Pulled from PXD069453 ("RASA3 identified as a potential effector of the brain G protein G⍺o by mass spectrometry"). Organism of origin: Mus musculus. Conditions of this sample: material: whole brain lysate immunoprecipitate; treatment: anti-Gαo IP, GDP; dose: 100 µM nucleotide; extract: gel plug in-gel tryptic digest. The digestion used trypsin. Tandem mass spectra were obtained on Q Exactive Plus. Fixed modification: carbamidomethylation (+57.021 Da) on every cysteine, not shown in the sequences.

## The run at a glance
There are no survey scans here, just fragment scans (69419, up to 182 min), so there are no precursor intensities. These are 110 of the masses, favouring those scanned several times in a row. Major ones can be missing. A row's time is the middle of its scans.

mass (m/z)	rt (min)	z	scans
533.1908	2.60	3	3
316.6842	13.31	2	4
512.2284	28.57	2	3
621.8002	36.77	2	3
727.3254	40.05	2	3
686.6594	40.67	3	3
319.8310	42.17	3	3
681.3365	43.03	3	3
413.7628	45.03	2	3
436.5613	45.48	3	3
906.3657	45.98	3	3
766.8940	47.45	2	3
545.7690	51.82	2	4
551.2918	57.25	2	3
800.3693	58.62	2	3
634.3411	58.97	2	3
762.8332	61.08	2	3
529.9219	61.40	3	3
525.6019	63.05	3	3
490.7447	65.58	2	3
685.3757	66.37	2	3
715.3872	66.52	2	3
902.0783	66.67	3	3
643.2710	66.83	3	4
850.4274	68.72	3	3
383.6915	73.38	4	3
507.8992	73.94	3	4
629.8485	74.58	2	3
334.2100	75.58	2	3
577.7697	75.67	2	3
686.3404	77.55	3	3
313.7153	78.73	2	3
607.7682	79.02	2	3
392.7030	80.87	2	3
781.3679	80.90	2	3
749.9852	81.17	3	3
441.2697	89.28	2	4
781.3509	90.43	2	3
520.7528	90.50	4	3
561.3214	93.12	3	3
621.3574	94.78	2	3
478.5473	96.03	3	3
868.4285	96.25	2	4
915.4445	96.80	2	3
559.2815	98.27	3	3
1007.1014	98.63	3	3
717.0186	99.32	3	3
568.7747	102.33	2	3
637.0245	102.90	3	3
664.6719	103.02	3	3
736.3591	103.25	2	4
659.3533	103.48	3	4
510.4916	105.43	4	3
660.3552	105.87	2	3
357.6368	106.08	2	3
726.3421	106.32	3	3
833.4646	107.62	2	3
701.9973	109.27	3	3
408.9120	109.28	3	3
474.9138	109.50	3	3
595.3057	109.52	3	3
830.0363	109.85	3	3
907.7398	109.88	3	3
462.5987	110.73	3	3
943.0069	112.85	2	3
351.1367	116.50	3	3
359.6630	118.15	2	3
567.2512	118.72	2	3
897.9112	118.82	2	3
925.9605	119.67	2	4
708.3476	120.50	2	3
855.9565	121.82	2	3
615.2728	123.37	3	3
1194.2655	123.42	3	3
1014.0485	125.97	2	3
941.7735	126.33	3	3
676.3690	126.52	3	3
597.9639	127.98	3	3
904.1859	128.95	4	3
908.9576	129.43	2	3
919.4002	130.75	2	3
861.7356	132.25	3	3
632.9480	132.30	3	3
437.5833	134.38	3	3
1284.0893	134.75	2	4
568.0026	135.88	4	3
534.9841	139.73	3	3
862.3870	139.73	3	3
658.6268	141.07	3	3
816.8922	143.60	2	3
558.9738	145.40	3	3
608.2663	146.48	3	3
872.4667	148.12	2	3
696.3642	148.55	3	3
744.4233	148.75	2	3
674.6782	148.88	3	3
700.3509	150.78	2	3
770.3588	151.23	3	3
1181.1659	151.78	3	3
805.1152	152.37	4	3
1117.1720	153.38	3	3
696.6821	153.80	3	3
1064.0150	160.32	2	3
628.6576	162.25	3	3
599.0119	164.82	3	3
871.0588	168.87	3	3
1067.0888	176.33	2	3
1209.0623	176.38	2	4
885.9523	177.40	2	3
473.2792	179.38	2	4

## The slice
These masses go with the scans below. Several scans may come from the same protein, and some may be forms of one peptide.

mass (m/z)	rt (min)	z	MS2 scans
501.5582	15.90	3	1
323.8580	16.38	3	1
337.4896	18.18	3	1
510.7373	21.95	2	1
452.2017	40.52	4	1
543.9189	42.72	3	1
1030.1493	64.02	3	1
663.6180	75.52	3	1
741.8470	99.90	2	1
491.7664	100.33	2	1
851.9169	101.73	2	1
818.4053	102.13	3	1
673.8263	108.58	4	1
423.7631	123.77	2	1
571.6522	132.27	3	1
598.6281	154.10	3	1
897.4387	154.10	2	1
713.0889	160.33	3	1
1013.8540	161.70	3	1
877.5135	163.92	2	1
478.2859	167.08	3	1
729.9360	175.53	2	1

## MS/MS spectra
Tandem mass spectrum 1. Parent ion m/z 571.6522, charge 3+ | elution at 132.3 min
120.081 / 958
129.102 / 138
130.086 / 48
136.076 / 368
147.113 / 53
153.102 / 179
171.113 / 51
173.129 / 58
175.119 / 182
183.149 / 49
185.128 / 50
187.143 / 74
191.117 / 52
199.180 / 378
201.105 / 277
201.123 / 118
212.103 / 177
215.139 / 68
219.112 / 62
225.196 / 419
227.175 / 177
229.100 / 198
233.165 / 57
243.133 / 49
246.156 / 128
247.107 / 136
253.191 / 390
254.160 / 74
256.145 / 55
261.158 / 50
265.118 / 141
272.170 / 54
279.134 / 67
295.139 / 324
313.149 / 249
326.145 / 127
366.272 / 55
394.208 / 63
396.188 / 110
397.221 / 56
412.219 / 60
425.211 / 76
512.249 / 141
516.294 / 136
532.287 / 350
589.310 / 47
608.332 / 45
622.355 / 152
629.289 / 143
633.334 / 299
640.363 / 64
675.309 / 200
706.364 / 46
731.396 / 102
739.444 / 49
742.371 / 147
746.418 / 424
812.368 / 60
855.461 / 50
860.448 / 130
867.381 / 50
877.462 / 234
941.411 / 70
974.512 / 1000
Suggested sequence: IITPNTVPMLTPRPY
ID confidence: 99%
Peak annotations:
974.512  y8
746.418  y6
199.180  a2
136.076  immonium Y
532.287  y4
295.139  internal-TPN-18
633.334  y5
313.149  internal-TPN
877.462  y7
227.175  b2
622.355  b6-18
279.134  y2
640.363  b6
412.219  internal-PNTV
739.444  b7

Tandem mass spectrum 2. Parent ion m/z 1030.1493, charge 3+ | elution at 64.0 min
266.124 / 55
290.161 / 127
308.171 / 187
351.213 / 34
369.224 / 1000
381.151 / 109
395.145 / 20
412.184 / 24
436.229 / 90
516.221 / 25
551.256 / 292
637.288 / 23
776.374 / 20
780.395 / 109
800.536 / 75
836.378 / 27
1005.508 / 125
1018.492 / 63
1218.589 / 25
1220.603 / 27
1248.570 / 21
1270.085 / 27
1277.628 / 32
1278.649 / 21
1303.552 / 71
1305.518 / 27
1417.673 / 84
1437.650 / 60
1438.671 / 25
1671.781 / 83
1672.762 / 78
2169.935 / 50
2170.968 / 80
Suggested sequence: GIHQDPQLEAEAGAPHCGTNPQPAQDPPR
ID confidence: 90%
Peak annotations:
369.224  y3
551.256  b5
308.171  b3
290.161  b3-18
1005.508  y9
780.395  y7
381.151  internal-HQD
436.229  b4
1417.673  b14
1671.781  y15
1018.492  b9
1437.650  y13
266.124  internal-HQ
351.213  y3-18
1277.628  y12
836.378  y15^2
1220.603  y11
1218.589  b11
412.184  internal-PAQD
637.288  internal-PQPAQD
776.374  b7

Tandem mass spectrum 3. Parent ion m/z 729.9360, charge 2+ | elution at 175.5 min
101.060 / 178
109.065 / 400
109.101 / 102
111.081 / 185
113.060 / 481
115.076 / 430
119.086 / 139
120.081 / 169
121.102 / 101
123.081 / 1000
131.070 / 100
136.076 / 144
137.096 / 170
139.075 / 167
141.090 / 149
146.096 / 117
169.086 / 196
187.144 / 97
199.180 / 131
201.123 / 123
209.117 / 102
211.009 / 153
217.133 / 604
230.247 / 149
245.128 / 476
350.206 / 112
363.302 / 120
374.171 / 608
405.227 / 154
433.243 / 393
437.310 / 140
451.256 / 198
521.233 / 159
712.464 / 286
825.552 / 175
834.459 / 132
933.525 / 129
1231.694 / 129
Suggested sequence: [Delta:H(2)C(2)]-FAEFLLPLLIEK
ID confidence: 40%
Peak annotations:
374.171  b3
217.133  a2
245.128  b2
712.464  y6
825.552  y7
120.081  immonium F
521.233  b4
437.310  internal-LLPL
146.096  a1

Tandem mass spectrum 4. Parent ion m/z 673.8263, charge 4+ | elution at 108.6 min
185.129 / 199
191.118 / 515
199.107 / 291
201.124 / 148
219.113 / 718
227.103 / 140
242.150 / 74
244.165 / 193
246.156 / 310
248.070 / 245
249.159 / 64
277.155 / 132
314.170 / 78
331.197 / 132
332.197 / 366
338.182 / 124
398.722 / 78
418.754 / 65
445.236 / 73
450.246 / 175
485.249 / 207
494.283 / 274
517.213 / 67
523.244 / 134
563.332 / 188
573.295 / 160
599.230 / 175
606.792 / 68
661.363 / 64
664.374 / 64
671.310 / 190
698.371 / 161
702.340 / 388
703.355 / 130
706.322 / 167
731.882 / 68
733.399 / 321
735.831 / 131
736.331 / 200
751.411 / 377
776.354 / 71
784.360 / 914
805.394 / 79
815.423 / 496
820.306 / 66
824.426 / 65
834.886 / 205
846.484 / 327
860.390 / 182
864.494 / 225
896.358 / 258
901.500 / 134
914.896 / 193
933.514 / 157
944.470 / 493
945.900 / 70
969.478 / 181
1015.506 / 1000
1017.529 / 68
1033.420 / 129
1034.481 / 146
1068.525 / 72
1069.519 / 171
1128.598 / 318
Suggested sequence: ALGAHLTSICTPEEQDFVNDRYR
ID confidence: 99%
Peak annotations:
784.360  y12^2
751.411  b8
846.484  b9-18
733.399  b8-18
494.283  y3
864.494  b9
485.249  y7^2
834.886  y13^2
736.331  y11^2 M+1
185.129  b2
914.896  y14^2
671.310  y10^2
563.332  b6
599.230  internal-PEEQD
450.246  b5
706.322  y5-17
523.244  y12^3
735.831  y11^2
338.182  y2
805.394  y6-17
242.150  b3
606.792  y9^2
664.374  b7

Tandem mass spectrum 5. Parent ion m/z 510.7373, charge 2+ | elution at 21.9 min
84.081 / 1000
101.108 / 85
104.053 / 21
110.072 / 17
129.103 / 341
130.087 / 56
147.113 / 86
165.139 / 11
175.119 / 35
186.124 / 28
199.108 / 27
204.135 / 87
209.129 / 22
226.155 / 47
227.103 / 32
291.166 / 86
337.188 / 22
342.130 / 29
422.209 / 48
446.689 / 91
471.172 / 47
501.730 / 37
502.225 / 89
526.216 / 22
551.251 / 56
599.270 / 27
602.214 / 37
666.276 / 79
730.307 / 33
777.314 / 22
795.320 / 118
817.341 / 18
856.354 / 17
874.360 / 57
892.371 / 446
Suggested sequence: KPEDEMSGK
ID confidence: 99%
Peak annotations:
84.081  immonium K-17
892.371  y8
129.103  y1-18
795.320  y7
446.689  y8^2
502.225  p-17^2
204.135  y2
147.113  y1
291.166  y3
101.108  a1
666.276  y6
874.360  b8
551.251  y5
130.087  y1-17
422.209  y4
226.155  b2
471.172  internal-PEDE
501.730  p-18^2
602.214  internal-PEDEM
730.307  b6
227.103  b4-17^2
342.130  internal-PED
186.124  y2-18
599.270  b5
209.129  b2-17
337.188  b3-18
777.314  y7-18
104.053  immonium M
817.341  b7
856.354  b8-18

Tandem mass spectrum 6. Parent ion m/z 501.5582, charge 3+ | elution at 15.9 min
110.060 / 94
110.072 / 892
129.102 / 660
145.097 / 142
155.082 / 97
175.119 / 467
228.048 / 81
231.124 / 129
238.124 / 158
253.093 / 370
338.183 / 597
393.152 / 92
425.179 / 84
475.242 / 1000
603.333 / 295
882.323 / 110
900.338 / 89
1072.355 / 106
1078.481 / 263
Suggested sequence: ATDHGSESDKHYR
ID confidence: 99%
Peak annotations:
475.242  y3
110.072  immonium H
338.183  y2
175.119  y1
253.093  internal-DH
603.333  y4
1078.481  y9
238.124  y3^2
145.097  a2
882.323  b9-18
155.082  b2-18
393.152  b8^2
900.338  b9
425.179  b4

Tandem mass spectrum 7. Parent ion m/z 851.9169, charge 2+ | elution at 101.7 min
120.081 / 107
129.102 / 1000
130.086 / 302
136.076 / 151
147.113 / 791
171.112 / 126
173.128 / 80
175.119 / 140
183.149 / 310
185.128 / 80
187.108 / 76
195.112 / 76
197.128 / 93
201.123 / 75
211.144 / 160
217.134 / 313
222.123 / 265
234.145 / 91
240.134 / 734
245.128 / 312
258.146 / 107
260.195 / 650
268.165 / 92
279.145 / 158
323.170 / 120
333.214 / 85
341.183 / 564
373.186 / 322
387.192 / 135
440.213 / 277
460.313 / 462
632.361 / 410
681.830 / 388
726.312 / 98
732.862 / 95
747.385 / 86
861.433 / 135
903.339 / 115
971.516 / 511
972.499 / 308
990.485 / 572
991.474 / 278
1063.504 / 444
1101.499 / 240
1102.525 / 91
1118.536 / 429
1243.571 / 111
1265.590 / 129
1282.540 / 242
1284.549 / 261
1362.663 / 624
Suggested sequence: [Gln->pyro-Glu]-QKTPFQENDGDSLLK
ID confidence: 99%
Peak annotations:
129.102  y1-18
147.113  y1
240.134  b2
260.195  y2
1362.663  y12
990.485  y9
341.183  b3
460.313  y4
1118.536  y10
632.361  y6
681.830  y12^2
373.186  internal-PFQ
217.134  internal-PF-28
245.128  internal-PF
130.086  y1-17
222.123  b2-18
1101.499  y10-17
861.433  y8
1265.590  y11
323.170  b3-18
120.081  immonium F
747.385  y7
173.128  internal-SL-28
201.123  internal-SL

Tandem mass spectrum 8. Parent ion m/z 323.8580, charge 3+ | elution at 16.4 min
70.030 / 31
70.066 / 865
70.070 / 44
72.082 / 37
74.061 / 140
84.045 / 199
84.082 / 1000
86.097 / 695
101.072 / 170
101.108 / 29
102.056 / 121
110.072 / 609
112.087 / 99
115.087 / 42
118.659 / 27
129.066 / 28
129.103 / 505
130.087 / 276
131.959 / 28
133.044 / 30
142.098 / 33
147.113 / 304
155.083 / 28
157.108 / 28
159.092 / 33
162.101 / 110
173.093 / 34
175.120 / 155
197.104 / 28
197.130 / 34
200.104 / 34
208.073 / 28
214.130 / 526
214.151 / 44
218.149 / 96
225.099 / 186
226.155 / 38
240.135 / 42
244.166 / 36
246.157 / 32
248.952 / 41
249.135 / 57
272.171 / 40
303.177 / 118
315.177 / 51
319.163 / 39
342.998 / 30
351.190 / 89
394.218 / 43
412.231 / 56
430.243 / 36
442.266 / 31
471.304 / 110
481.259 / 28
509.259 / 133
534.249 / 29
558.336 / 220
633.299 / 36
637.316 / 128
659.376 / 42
Suggested sequence: RGPTSARPK
ID confidence: 99%
Peak annotations:
84.082  immonium K-17
70.066  immonium P
214.130  b2
129.103  y1-18
147.113  y1
130.087  y1-17
558.336  y5
74.061  y1^2
471.304  y4
112.087  immonium R-17
412.231  b4
315.177  internal-SAR
394.218  b4-18
226.155  y2-18
244.166  y2
101.108  immonium K
197.104  b2-17

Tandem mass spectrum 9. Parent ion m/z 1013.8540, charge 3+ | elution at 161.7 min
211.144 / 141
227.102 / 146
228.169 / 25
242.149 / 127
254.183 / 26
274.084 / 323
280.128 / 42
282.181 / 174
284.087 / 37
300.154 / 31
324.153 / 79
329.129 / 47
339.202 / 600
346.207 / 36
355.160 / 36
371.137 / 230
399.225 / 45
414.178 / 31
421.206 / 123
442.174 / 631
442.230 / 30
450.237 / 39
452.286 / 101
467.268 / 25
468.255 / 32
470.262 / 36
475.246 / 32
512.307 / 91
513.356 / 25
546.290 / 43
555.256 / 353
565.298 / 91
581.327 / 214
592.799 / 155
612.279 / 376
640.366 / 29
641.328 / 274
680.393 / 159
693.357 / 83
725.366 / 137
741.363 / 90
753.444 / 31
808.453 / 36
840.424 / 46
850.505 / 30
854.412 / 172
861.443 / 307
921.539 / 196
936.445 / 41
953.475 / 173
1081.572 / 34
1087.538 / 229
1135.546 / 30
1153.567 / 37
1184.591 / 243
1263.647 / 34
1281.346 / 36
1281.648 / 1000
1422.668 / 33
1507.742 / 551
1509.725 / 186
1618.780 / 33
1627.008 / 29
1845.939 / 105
Suggested sequence: [Acetyl]-ACPALGLEVLQPLQPEPPPEPAFAEAQK
ID confidence: 99%
Peak annotations:
1281.648  y12
442.174  b4
339.202  internal-LQP
1507.742  y14
612.279  b6
555.256  b5
274.084  b2
861.443  y8
641.328  y12^2
1184.591  y11
371.137  b3
1087.538  y10
581.327  internal-PALGLE
282.181  internal-PAL
953.475  b9
854.412  b8
592.799  y11^2
227.102  internal-PE
211.144  internal-PL
725.366  b7
242.149  internal-LQ
421.206  internal-PEPP
1845.939  y17
452.286  internal-LQPL
565.298  internal-PLQPE
693.357  y6
324.153  internal-PEP
329.129  internal-CPA
399.225  internal-GLEV
546.290  y5
470.262  internal-EVLQ
346.207  y3
355.160  internal-QPE
1263.647  y12-18
1618.780  y15-17
475.246  y4
414.178  a4
300.154  internal-GLE

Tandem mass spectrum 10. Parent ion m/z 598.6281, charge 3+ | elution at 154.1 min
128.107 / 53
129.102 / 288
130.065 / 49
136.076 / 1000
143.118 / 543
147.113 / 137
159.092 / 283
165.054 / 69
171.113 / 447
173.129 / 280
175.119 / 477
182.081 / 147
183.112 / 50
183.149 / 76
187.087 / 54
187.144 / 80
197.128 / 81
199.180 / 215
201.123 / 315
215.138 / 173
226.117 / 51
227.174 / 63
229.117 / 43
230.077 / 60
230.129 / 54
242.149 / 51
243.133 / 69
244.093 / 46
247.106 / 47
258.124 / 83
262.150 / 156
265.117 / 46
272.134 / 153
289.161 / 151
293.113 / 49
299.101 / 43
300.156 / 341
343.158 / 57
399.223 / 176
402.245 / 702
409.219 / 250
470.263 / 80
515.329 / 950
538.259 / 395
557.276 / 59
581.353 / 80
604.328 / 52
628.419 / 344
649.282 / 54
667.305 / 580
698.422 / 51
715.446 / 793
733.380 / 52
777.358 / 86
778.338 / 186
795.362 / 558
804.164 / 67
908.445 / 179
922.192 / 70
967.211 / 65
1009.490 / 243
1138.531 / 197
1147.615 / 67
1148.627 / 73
Suggested sequence: AVEVAWETLQEEFSR
ID confidence: 99%
Peak annotations:
667.305  y5
795.362  y6
143.118  a2
175.119  y1
171.113  b2
538.259  y4
300.156  b3
201.123  internal-VE-28
159.092  immonium W
409.219  y3
1009.490  y8
1138.531  y9
778.338  y6-17
908.445  y7
399.223  b4
215.138  internal-TL
262.150  y2
777.358  y6-18
258.124  internal-AW
197.128  internal-TL-18
187.144  internal-TL-28
470.263  b5
230.129  internal-AW-28
242.149  internal-LQ
229.117  internal-VE

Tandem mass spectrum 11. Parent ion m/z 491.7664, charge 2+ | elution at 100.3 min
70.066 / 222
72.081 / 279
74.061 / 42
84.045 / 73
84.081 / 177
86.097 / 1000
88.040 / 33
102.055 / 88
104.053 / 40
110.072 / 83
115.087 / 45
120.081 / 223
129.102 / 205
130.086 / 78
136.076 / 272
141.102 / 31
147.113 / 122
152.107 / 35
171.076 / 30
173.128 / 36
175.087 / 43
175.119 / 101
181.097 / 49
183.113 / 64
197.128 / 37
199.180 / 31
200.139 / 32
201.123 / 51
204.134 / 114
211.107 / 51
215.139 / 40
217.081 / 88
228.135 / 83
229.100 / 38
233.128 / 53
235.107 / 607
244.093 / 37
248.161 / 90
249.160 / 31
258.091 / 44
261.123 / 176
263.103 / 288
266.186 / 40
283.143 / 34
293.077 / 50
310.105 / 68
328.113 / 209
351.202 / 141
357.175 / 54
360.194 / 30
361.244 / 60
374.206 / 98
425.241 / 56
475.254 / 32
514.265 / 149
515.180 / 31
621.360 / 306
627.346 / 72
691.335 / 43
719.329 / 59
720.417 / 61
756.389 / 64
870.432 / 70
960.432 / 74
Suggested sequence: DFVPYITK
ID confidence: 99%
Peak annotations:
86.097  immonium L/I
235.107  a2
621.360  y5
263.103  b2
72.081  immonium V
136.076  immonium Y
120.081  immonium F
70.066  immonium P
129.102  y1-18
84.081  immonium K-17
261.123  internal-PY
147.113  y1
374.206  internal-PYI
248.161  y2
130.086  y1-17
361.244  y3
233.128  internal-PY-28
74.061  immonium T
215.139  internal-IT
197.128  internal-VP
88.040  a1
475.254  internal-PYIT
360.194  internal-VPY

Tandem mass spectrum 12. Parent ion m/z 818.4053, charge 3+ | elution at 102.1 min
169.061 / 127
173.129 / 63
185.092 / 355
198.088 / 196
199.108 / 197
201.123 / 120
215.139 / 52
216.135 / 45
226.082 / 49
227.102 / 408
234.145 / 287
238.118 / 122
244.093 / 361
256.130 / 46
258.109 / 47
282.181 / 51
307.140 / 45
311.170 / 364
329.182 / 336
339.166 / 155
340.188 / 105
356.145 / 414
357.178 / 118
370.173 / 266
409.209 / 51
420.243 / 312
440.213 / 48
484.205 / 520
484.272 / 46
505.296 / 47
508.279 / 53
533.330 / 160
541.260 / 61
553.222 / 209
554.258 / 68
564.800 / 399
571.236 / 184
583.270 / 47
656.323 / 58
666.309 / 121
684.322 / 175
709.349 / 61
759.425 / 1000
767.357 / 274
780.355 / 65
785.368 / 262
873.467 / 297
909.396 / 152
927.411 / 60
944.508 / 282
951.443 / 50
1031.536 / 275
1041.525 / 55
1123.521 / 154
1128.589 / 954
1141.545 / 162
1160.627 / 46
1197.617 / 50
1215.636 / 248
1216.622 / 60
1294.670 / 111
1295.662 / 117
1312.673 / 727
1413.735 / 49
Suggested sequence: EGGLPEEQSLTPSPSANPEISVSK
ID confidence: 99%
Peak annotations:
759.425  y7
1128.589  y11
1312.673  y13
484.205  internal-PEEQ
356.145  internal-PEE
227.102  internal-PE
564.800  y11^2
244.093  b3
185.092  internal-PS
329.182  a4
420.243  y4
873.467  y8
234.145  y2
944.508  y9
1031.536  y10
370.173  internal-PSAN
1215.636  y12
199.108  internal-TP
571.236  internal-PEEQS
684.322  internal-PEEQSL
1141.545  b11
533.330  y5
339.166  b4-18
1123.521  b11-18
909.396  b9-18
169.061  b2-18
238.118  internal-PSA-18
201.123  internal-SL
357.178  b4
1295.662  y13-17
1294.670  y13-18
340.188  internal-LPE
554.258  internal-PSPSAN
173.129  internal-SL-28
927.411  b9
215.139  internal-LT
1197.617  y12-18
226.082  b3-18
1413.735  y14
440.213  internal-PSPSA
258.109  internal-EQ
583.270  b6
256.130  internal-PSA
216.135  y2-18

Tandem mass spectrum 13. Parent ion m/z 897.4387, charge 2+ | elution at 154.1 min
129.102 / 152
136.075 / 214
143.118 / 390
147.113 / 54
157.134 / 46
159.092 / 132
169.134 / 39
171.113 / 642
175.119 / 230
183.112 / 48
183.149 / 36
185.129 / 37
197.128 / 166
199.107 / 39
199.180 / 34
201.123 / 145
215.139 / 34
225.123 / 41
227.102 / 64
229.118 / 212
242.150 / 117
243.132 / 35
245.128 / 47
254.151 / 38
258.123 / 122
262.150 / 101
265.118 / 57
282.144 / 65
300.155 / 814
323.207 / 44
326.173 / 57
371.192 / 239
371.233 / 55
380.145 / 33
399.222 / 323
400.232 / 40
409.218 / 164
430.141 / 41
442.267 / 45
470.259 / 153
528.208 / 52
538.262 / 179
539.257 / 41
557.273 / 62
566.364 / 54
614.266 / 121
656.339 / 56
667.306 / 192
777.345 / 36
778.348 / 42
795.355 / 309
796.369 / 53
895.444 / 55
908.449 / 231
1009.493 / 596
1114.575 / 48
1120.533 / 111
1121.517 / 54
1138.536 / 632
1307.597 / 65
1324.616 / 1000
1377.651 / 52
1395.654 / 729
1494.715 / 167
Same neutral mass as scan 10, in a different charge state and at about the same time. Shared peaks include scan 10's y2, y3, y4, y5, y6, y7, y8 and y9.
Suggested sequence: AVEVAWETLQEEFSR
ID confidence: 99%
Peak annotations:
1324.616  y10
300.155  b3
1395.654  y11
171.113  b2
1138.536  y9
1009.493  y8
143.118  a2
399.222  b4
795.355  y6
371.192  internal-LQE
908.449  y7
175.119  y1
229.118  internal-VE
667.306  y5
538.262  y4
1494.715  y12
197.128  internal-TL-18
409.218  y3
470.259  b5
201.123  internal-VE-28
159.092  immonium W
258.123  internal-AW
242.150  internal-LQ
1120.533  y9-18
262.150  y2
1307.597  y10-17
282.144  b3-18
656.339  b6
1121.517  y9-17
1377.651  y11-18
245.128  y2-17
442.267  a5
777.345  y6-18
215.139  internal-TL

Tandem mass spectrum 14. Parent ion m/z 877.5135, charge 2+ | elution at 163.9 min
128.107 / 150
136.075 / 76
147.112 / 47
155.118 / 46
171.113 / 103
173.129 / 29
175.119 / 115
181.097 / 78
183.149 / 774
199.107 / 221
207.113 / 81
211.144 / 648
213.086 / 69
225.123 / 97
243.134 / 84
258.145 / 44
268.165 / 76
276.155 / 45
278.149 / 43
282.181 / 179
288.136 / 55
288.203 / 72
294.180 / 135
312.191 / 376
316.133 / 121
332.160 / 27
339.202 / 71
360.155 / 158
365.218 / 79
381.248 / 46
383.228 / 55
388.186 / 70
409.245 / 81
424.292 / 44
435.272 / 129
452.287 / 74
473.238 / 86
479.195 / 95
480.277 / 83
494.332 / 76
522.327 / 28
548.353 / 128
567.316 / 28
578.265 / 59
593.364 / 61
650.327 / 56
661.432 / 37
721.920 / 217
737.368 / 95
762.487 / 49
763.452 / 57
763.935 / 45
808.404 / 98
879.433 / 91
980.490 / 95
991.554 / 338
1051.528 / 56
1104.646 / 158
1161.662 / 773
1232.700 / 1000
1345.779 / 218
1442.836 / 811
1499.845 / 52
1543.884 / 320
Suggested sequence: LPTPIAGLDNTILFLR
ID confidence: 99%
Peak annotations:
1232.700  y11
1442.836  y13
183.149  a2
1161.662  y10
211.144  b2
312.191  b3
991.554  y8
1543.884  y14
199.107  internal-PT
1345.779  y12
721.920  y13^2
282.181  internal-PIA
1104.646  y9
294.180  b3-18
435.272  y3
548.353  y4
175.119  y1
171.113  internal-GL
480.277  internal-PTPIA
409.245  b4
181.097  internal-PT-18
494.332  a5
452.287  internal-PIAGL
288.203  y2
339.202  internal-PIAG
593.364  b6
383.228  internal-TPIA
762.487  y6
381.248  a4
763.935  y14-17^2
661.432  y5
522.327  b5
567.316  internal-PIAGLD

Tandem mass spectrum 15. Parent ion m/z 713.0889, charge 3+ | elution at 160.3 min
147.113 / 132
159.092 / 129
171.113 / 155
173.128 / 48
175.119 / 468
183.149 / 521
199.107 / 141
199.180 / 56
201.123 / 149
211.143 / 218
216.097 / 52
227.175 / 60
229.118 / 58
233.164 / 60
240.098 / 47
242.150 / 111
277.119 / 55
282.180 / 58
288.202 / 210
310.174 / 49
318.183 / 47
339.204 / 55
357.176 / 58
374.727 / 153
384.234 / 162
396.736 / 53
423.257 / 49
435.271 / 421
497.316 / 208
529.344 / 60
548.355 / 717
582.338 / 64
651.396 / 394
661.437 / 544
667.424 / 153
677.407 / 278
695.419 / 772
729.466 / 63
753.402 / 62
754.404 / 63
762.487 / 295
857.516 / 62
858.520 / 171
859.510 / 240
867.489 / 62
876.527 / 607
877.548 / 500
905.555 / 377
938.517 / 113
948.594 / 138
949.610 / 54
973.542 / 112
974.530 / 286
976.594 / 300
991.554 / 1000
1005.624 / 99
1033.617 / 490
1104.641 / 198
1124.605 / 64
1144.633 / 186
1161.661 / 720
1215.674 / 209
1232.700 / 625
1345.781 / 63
Compared with scan 14, the neutral mass is about 383.23 Da heavier. Recurring here: that scan's y4, y5, y6, y8, y9, y10, y11 and y12. Moved by the same mass: scan 14's b3 to 695.419 (b6 here), b5 to 905.555 (b8 here), b6 to 976.594 (b9 here).
Suggested sequence: INRLPTPIAGLDNTILFLR
ID confidence: 99%
Peak annotations:
991.554  y8
695.419  b6
1161.661  y10
548.355  y4
1232.700  y11
876.527  y7
661.437  y5
183.149  internal-LP-28
1033.617  b10
175.119  y1
435.271  y3
905.555  b8
976.594  b9
762.487  y6
974.530  y8-17
677.407  b6-18
859.510  y7-17
211.143  internal-LP
288.202  y2
1215.674  y11-17
497.316  b4
1104.641  y9
1144.633  y10-17
858.520  y7-18
384.234  b3
171.113  internal-GL
667.424  a6
201.123  internal-LD-28
199.107  internal-PT
948.594  a9
973.542  y8-18
242.150  internal-IAG
1005.624  a10
1345.781  y12
227.175  internal-IL
282.180  internal-PIA
229.118  internal-LD
357.176  internal-AGLD
199.180  internal-IL-28
339.204  b6-18^2
396.736  b7^2
216.097  internal-NT

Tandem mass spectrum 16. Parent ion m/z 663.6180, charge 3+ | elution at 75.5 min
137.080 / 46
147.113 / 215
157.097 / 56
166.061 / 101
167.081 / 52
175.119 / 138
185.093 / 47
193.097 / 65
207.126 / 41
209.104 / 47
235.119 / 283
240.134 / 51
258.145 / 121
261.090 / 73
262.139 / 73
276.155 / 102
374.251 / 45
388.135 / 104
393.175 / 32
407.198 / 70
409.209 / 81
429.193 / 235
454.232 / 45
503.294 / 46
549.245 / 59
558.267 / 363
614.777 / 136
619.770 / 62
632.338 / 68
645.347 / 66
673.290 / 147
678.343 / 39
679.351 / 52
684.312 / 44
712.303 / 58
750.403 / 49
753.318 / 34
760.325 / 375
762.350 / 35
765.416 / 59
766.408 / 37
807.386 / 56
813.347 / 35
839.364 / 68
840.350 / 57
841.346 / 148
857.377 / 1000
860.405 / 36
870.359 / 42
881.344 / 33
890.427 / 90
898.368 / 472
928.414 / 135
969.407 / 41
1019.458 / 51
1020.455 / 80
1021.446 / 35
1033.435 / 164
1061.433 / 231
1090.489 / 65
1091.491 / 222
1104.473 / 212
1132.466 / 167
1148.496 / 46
Suggested sequence: YRDNYEGYAPSDGYYR
ID confidence: 99%
Peak annotations:
857.377  y7
898.368  b7
760.325  y6
558.267  y4
429.193  y7^2
1061.433  b8
1104.473  a9
1132.466  b9
1033.435  a8
841.346  b6
673.290  y5
175.119  y1
928.414  y8
407.198  a3
839.364  y7-18
549.245  b4
712.303  b5
840.350  y7-17
157.097  internal-PS-28
167.081  internal-PS-18
185.093  internal-PS
1148.496  y10
684.312  a5
813.347  a6
881.344  b7-17

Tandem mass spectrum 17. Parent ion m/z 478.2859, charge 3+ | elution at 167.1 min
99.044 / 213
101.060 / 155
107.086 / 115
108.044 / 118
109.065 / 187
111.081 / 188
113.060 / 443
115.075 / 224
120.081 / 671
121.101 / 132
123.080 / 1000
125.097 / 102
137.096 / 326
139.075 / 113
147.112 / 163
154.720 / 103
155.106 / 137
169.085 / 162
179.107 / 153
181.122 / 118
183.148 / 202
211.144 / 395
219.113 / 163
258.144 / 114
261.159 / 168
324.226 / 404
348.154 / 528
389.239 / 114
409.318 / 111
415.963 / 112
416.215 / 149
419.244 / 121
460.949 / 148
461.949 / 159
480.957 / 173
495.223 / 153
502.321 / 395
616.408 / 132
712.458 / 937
Suggested sequence: FAEFLLPLLIEK
ID confidence: 99%
Peak annotations:
712.458  y6
120.081  immonium F
348.154  b3
324.226  internal-LLP
502.321  y4
147.112  y1
219.113  b2
495.223  b4
258.144  y2-18
389.239  y3

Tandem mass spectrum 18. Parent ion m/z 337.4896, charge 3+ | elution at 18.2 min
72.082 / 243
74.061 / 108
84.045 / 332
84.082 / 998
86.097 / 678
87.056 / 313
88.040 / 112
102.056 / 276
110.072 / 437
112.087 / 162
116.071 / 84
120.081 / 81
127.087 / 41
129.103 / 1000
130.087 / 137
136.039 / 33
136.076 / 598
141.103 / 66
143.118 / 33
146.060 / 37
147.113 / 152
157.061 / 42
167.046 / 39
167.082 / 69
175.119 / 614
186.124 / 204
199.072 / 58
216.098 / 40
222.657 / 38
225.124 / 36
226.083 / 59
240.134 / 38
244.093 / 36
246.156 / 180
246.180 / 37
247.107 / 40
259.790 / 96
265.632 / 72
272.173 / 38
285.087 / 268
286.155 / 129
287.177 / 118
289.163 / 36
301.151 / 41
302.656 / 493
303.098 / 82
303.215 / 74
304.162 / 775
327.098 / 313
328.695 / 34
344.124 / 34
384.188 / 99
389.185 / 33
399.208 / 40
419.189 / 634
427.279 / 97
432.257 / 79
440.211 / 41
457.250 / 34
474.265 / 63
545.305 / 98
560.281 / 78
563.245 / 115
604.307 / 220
Suggested sequence: NEYGKDER
ID confidence: 99%
Peak annotations:
84.082  immonium K-17
304.162  y2
419.189  y3
175.119  y1
136.076  immonium Y
302.656  y5^2
84.045  immonium E-18
87.056  a1
102.056  immonium E
604.307  y5
112.087  immonium R-17
286.155  y2-18
88.040  immonium D
384.188  y6^2
265.632  y4-17^2
226.083  b2-18
301.151  internal-GKD
216.098  a2
244.093  b2

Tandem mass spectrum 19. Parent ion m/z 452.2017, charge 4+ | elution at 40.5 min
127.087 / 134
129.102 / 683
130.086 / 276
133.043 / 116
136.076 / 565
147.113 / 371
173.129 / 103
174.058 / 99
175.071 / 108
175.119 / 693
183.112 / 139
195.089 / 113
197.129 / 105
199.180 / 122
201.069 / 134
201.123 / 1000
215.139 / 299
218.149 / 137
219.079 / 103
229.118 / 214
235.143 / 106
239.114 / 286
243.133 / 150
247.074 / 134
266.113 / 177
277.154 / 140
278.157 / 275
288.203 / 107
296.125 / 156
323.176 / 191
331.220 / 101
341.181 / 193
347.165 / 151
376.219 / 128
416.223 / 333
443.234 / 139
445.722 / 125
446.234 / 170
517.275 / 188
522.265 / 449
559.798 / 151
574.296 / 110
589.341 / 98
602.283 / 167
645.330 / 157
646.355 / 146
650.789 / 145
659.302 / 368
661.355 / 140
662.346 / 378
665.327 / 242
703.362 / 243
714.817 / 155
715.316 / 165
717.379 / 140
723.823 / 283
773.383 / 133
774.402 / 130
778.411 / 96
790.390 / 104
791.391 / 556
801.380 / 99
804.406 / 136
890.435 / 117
Suggested sequence: MDLENCPDKENERR
ID confidence: 99%
Peak annotations:
175.119  y1
522.265  y8^2
659.302  y10^2
416.223  y6^2
723.823  y11^2
341.181  internal-PDK
602.283  y9^2
715.316  y11-17^2
714.817  y11-18^2
650.789  y10-17^2
443.234  y3-17
247.074  b2
133.043  immonium C(cam)
219.079  a2
331.220  y2

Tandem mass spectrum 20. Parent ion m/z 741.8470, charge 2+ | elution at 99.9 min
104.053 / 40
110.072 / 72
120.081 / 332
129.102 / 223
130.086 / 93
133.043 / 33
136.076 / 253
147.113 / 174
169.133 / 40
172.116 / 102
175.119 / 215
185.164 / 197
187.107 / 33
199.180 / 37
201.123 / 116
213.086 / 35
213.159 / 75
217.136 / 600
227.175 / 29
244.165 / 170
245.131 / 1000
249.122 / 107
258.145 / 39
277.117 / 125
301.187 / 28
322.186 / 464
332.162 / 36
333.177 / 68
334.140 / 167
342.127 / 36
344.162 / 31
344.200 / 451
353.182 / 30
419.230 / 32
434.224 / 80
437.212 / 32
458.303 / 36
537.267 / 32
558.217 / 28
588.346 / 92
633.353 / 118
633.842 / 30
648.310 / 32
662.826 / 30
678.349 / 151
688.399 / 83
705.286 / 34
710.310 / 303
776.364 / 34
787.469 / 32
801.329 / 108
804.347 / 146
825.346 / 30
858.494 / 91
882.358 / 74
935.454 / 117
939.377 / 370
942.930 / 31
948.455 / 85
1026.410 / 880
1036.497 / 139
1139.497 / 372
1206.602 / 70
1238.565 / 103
Suggested sequence: MLVISGGDGSEDFR
ID confidence: 99%
Peak annotations:
245.131  b2
1026.410  y10
217.136  a2
322.186  y2
344.200  b3
1139.497  y11
939.377  y9
120.081  immonium F
710.310  y6
175.119  y1
185.164  internal-LV-28
201.123  internal-IS
1238.565  y12
213.159  internal-LV
882.358  y8
104.053  immonium M
258.145  internal-ISG
437.212  y3

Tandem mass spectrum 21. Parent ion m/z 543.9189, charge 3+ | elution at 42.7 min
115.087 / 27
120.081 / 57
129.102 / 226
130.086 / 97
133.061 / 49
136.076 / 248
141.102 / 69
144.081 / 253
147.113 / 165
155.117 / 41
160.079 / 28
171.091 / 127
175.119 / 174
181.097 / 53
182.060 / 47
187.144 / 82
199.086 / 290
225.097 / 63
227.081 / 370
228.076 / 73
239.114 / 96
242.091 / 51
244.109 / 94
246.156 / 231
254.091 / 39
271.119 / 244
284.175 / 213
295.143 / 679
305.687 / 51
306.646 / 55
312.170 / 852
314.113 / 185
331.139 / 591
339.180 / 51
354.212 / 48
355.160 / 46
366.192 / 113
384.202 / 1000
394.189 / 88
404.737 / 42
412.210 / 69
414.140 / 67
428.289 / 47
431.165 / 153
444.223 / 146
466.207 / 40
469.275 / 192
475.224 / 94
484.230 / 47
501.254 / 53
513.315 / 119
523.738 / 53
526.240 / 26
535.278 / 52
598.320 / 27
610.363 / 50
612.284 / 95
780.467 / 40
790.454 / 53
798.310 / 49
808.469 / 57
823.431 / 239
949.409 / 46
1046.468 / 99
Suggested sequence: MTHTLPSSYHNDAR
ID confidence: 90%
Peak annotations:
136.076  immonium Y
246.156  y2
175.119  y1
1046.468  y9
612.284  y5
475.224  y4
306.646  y5^2
181.097  y3^2
523.738  y9^2
949.409  y8
466.207  y8-18^2

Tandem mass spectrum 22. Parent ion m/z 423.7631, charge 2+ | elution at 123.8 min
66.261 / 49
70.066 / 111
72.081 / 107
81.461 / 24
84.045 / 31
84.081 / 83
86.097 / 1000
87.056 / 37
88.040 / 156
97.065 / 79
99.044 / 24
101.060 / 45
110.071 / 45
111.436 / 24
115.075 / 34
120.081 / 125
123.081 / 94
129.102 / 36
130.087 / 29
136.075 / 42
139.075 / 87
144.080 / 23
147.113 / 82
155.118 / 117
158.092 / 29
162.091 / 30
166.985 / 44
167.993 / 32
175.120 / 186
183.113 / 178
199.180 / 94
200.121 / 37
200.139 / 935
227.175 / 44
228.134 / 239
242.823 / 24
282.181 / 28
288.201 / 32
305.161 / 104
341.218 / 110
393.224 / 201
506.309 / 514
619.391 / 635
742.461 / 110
Suggested sequence: NLLLAFR
ID confidence: 90%
Peak annotations:
86.097  immonium L/I
200.139  a2
619.391  y5
506.309  y4
228.134  b2
393.224  y3
175.120  y1
120.081  immonium F
341.218  b3
305.161  y2-17
199.180  internal-LL-28
227.175  internal-LL
87.056  a1
158.092  y1-17

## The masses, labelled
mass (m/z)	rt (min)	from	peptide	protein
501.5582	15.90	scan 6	ATDHGSESDKHYR	Opa1
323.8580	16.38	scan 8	RGPTSARPK	Arhgef17
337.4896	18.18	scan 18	NEYGKDER	Ntrk2
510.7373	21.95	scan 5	KPEDEMSGK	Limch1
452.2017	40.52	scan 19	MDLENCPDKENERR	Limch1
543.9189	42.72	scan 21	MTHTLPSSYHNDAR	Ppfia2
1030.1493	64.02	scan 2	GIHQDPQLEAEAGAPHCGTNPQPAQDPPR	Limch1
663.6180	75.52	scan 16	YRDNYEGYAPSDGYYR	Sv2b
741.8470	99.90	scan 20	MLVISGGDGSEDFR	Arhgef17
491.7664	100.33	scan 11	DFVPYITK	Tsc2
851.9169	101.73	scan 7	[Gln->pyro-Glu]-QKTPFQENDGDSLLK	Limch1
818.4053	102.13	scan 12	EGGLPEEQSLTPSPSANPEISVSK	Limch1
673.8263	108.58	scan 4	ALGAHLTSICTPEEQDFVNDRYR	Bcan
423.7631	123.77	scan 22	NLLLAFR	Mms19
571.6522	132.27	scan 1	IITPNTVPMLTPRPY	Limch1
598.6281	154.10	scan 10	AVEVAWETLQEEFSR	Opa1
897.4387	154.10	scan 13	AVEVAWETLQEEFSR	Opa1
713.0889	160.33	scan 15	INRLPTPIAGLDNTILFLR	Limch1
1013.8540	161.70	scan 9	[Acetyl]-ACPALGLEVLQPLQPEPPPEPAFAEAQK	Limch1
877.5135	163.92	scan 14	LPTPIAGLDNTILFLR	Limch1
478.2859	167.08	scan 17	FAEFLLPLLIEK	Mms19
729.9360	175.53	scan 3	[Delta:H(2)C(2)]-FAEFLLPLLIEK (only a guess)	Mms19, if the peptide is right

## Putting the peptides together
- Scans 1, 2, 5, 7, 9, 12, 14, 15 and 19: 9 peptides of LIM and calponin homology domains-containing protein 1 (Limch1, Q3UH68). These scans cover residues 2-29, 69-87, 527-541, 697-705, 858-886 and 889-941 of its 1057 residues.
- Scans 6, 10 and 13: 2 peptides of Dynamin-like GTPase OPA1, mitochondrial (Opa1, P58281). These scans cover residues 195-207 and 669-683 of its 960 residues.
- Scans 8 and 20: 2 peptides of Rho guanine nucleotide exchange factor 17 (Arhgef17, Q80U35). These scans cover residues 2009-2031 of its 2057 residues.
- Scans 17 and 22: 2 peptides of MMS19 nucleotide excision repair protein homolog (Mms19, Q9D071). These scans cover residues 190-196 and 256-267 of its 1031 residues. Scan 3 may belong here too.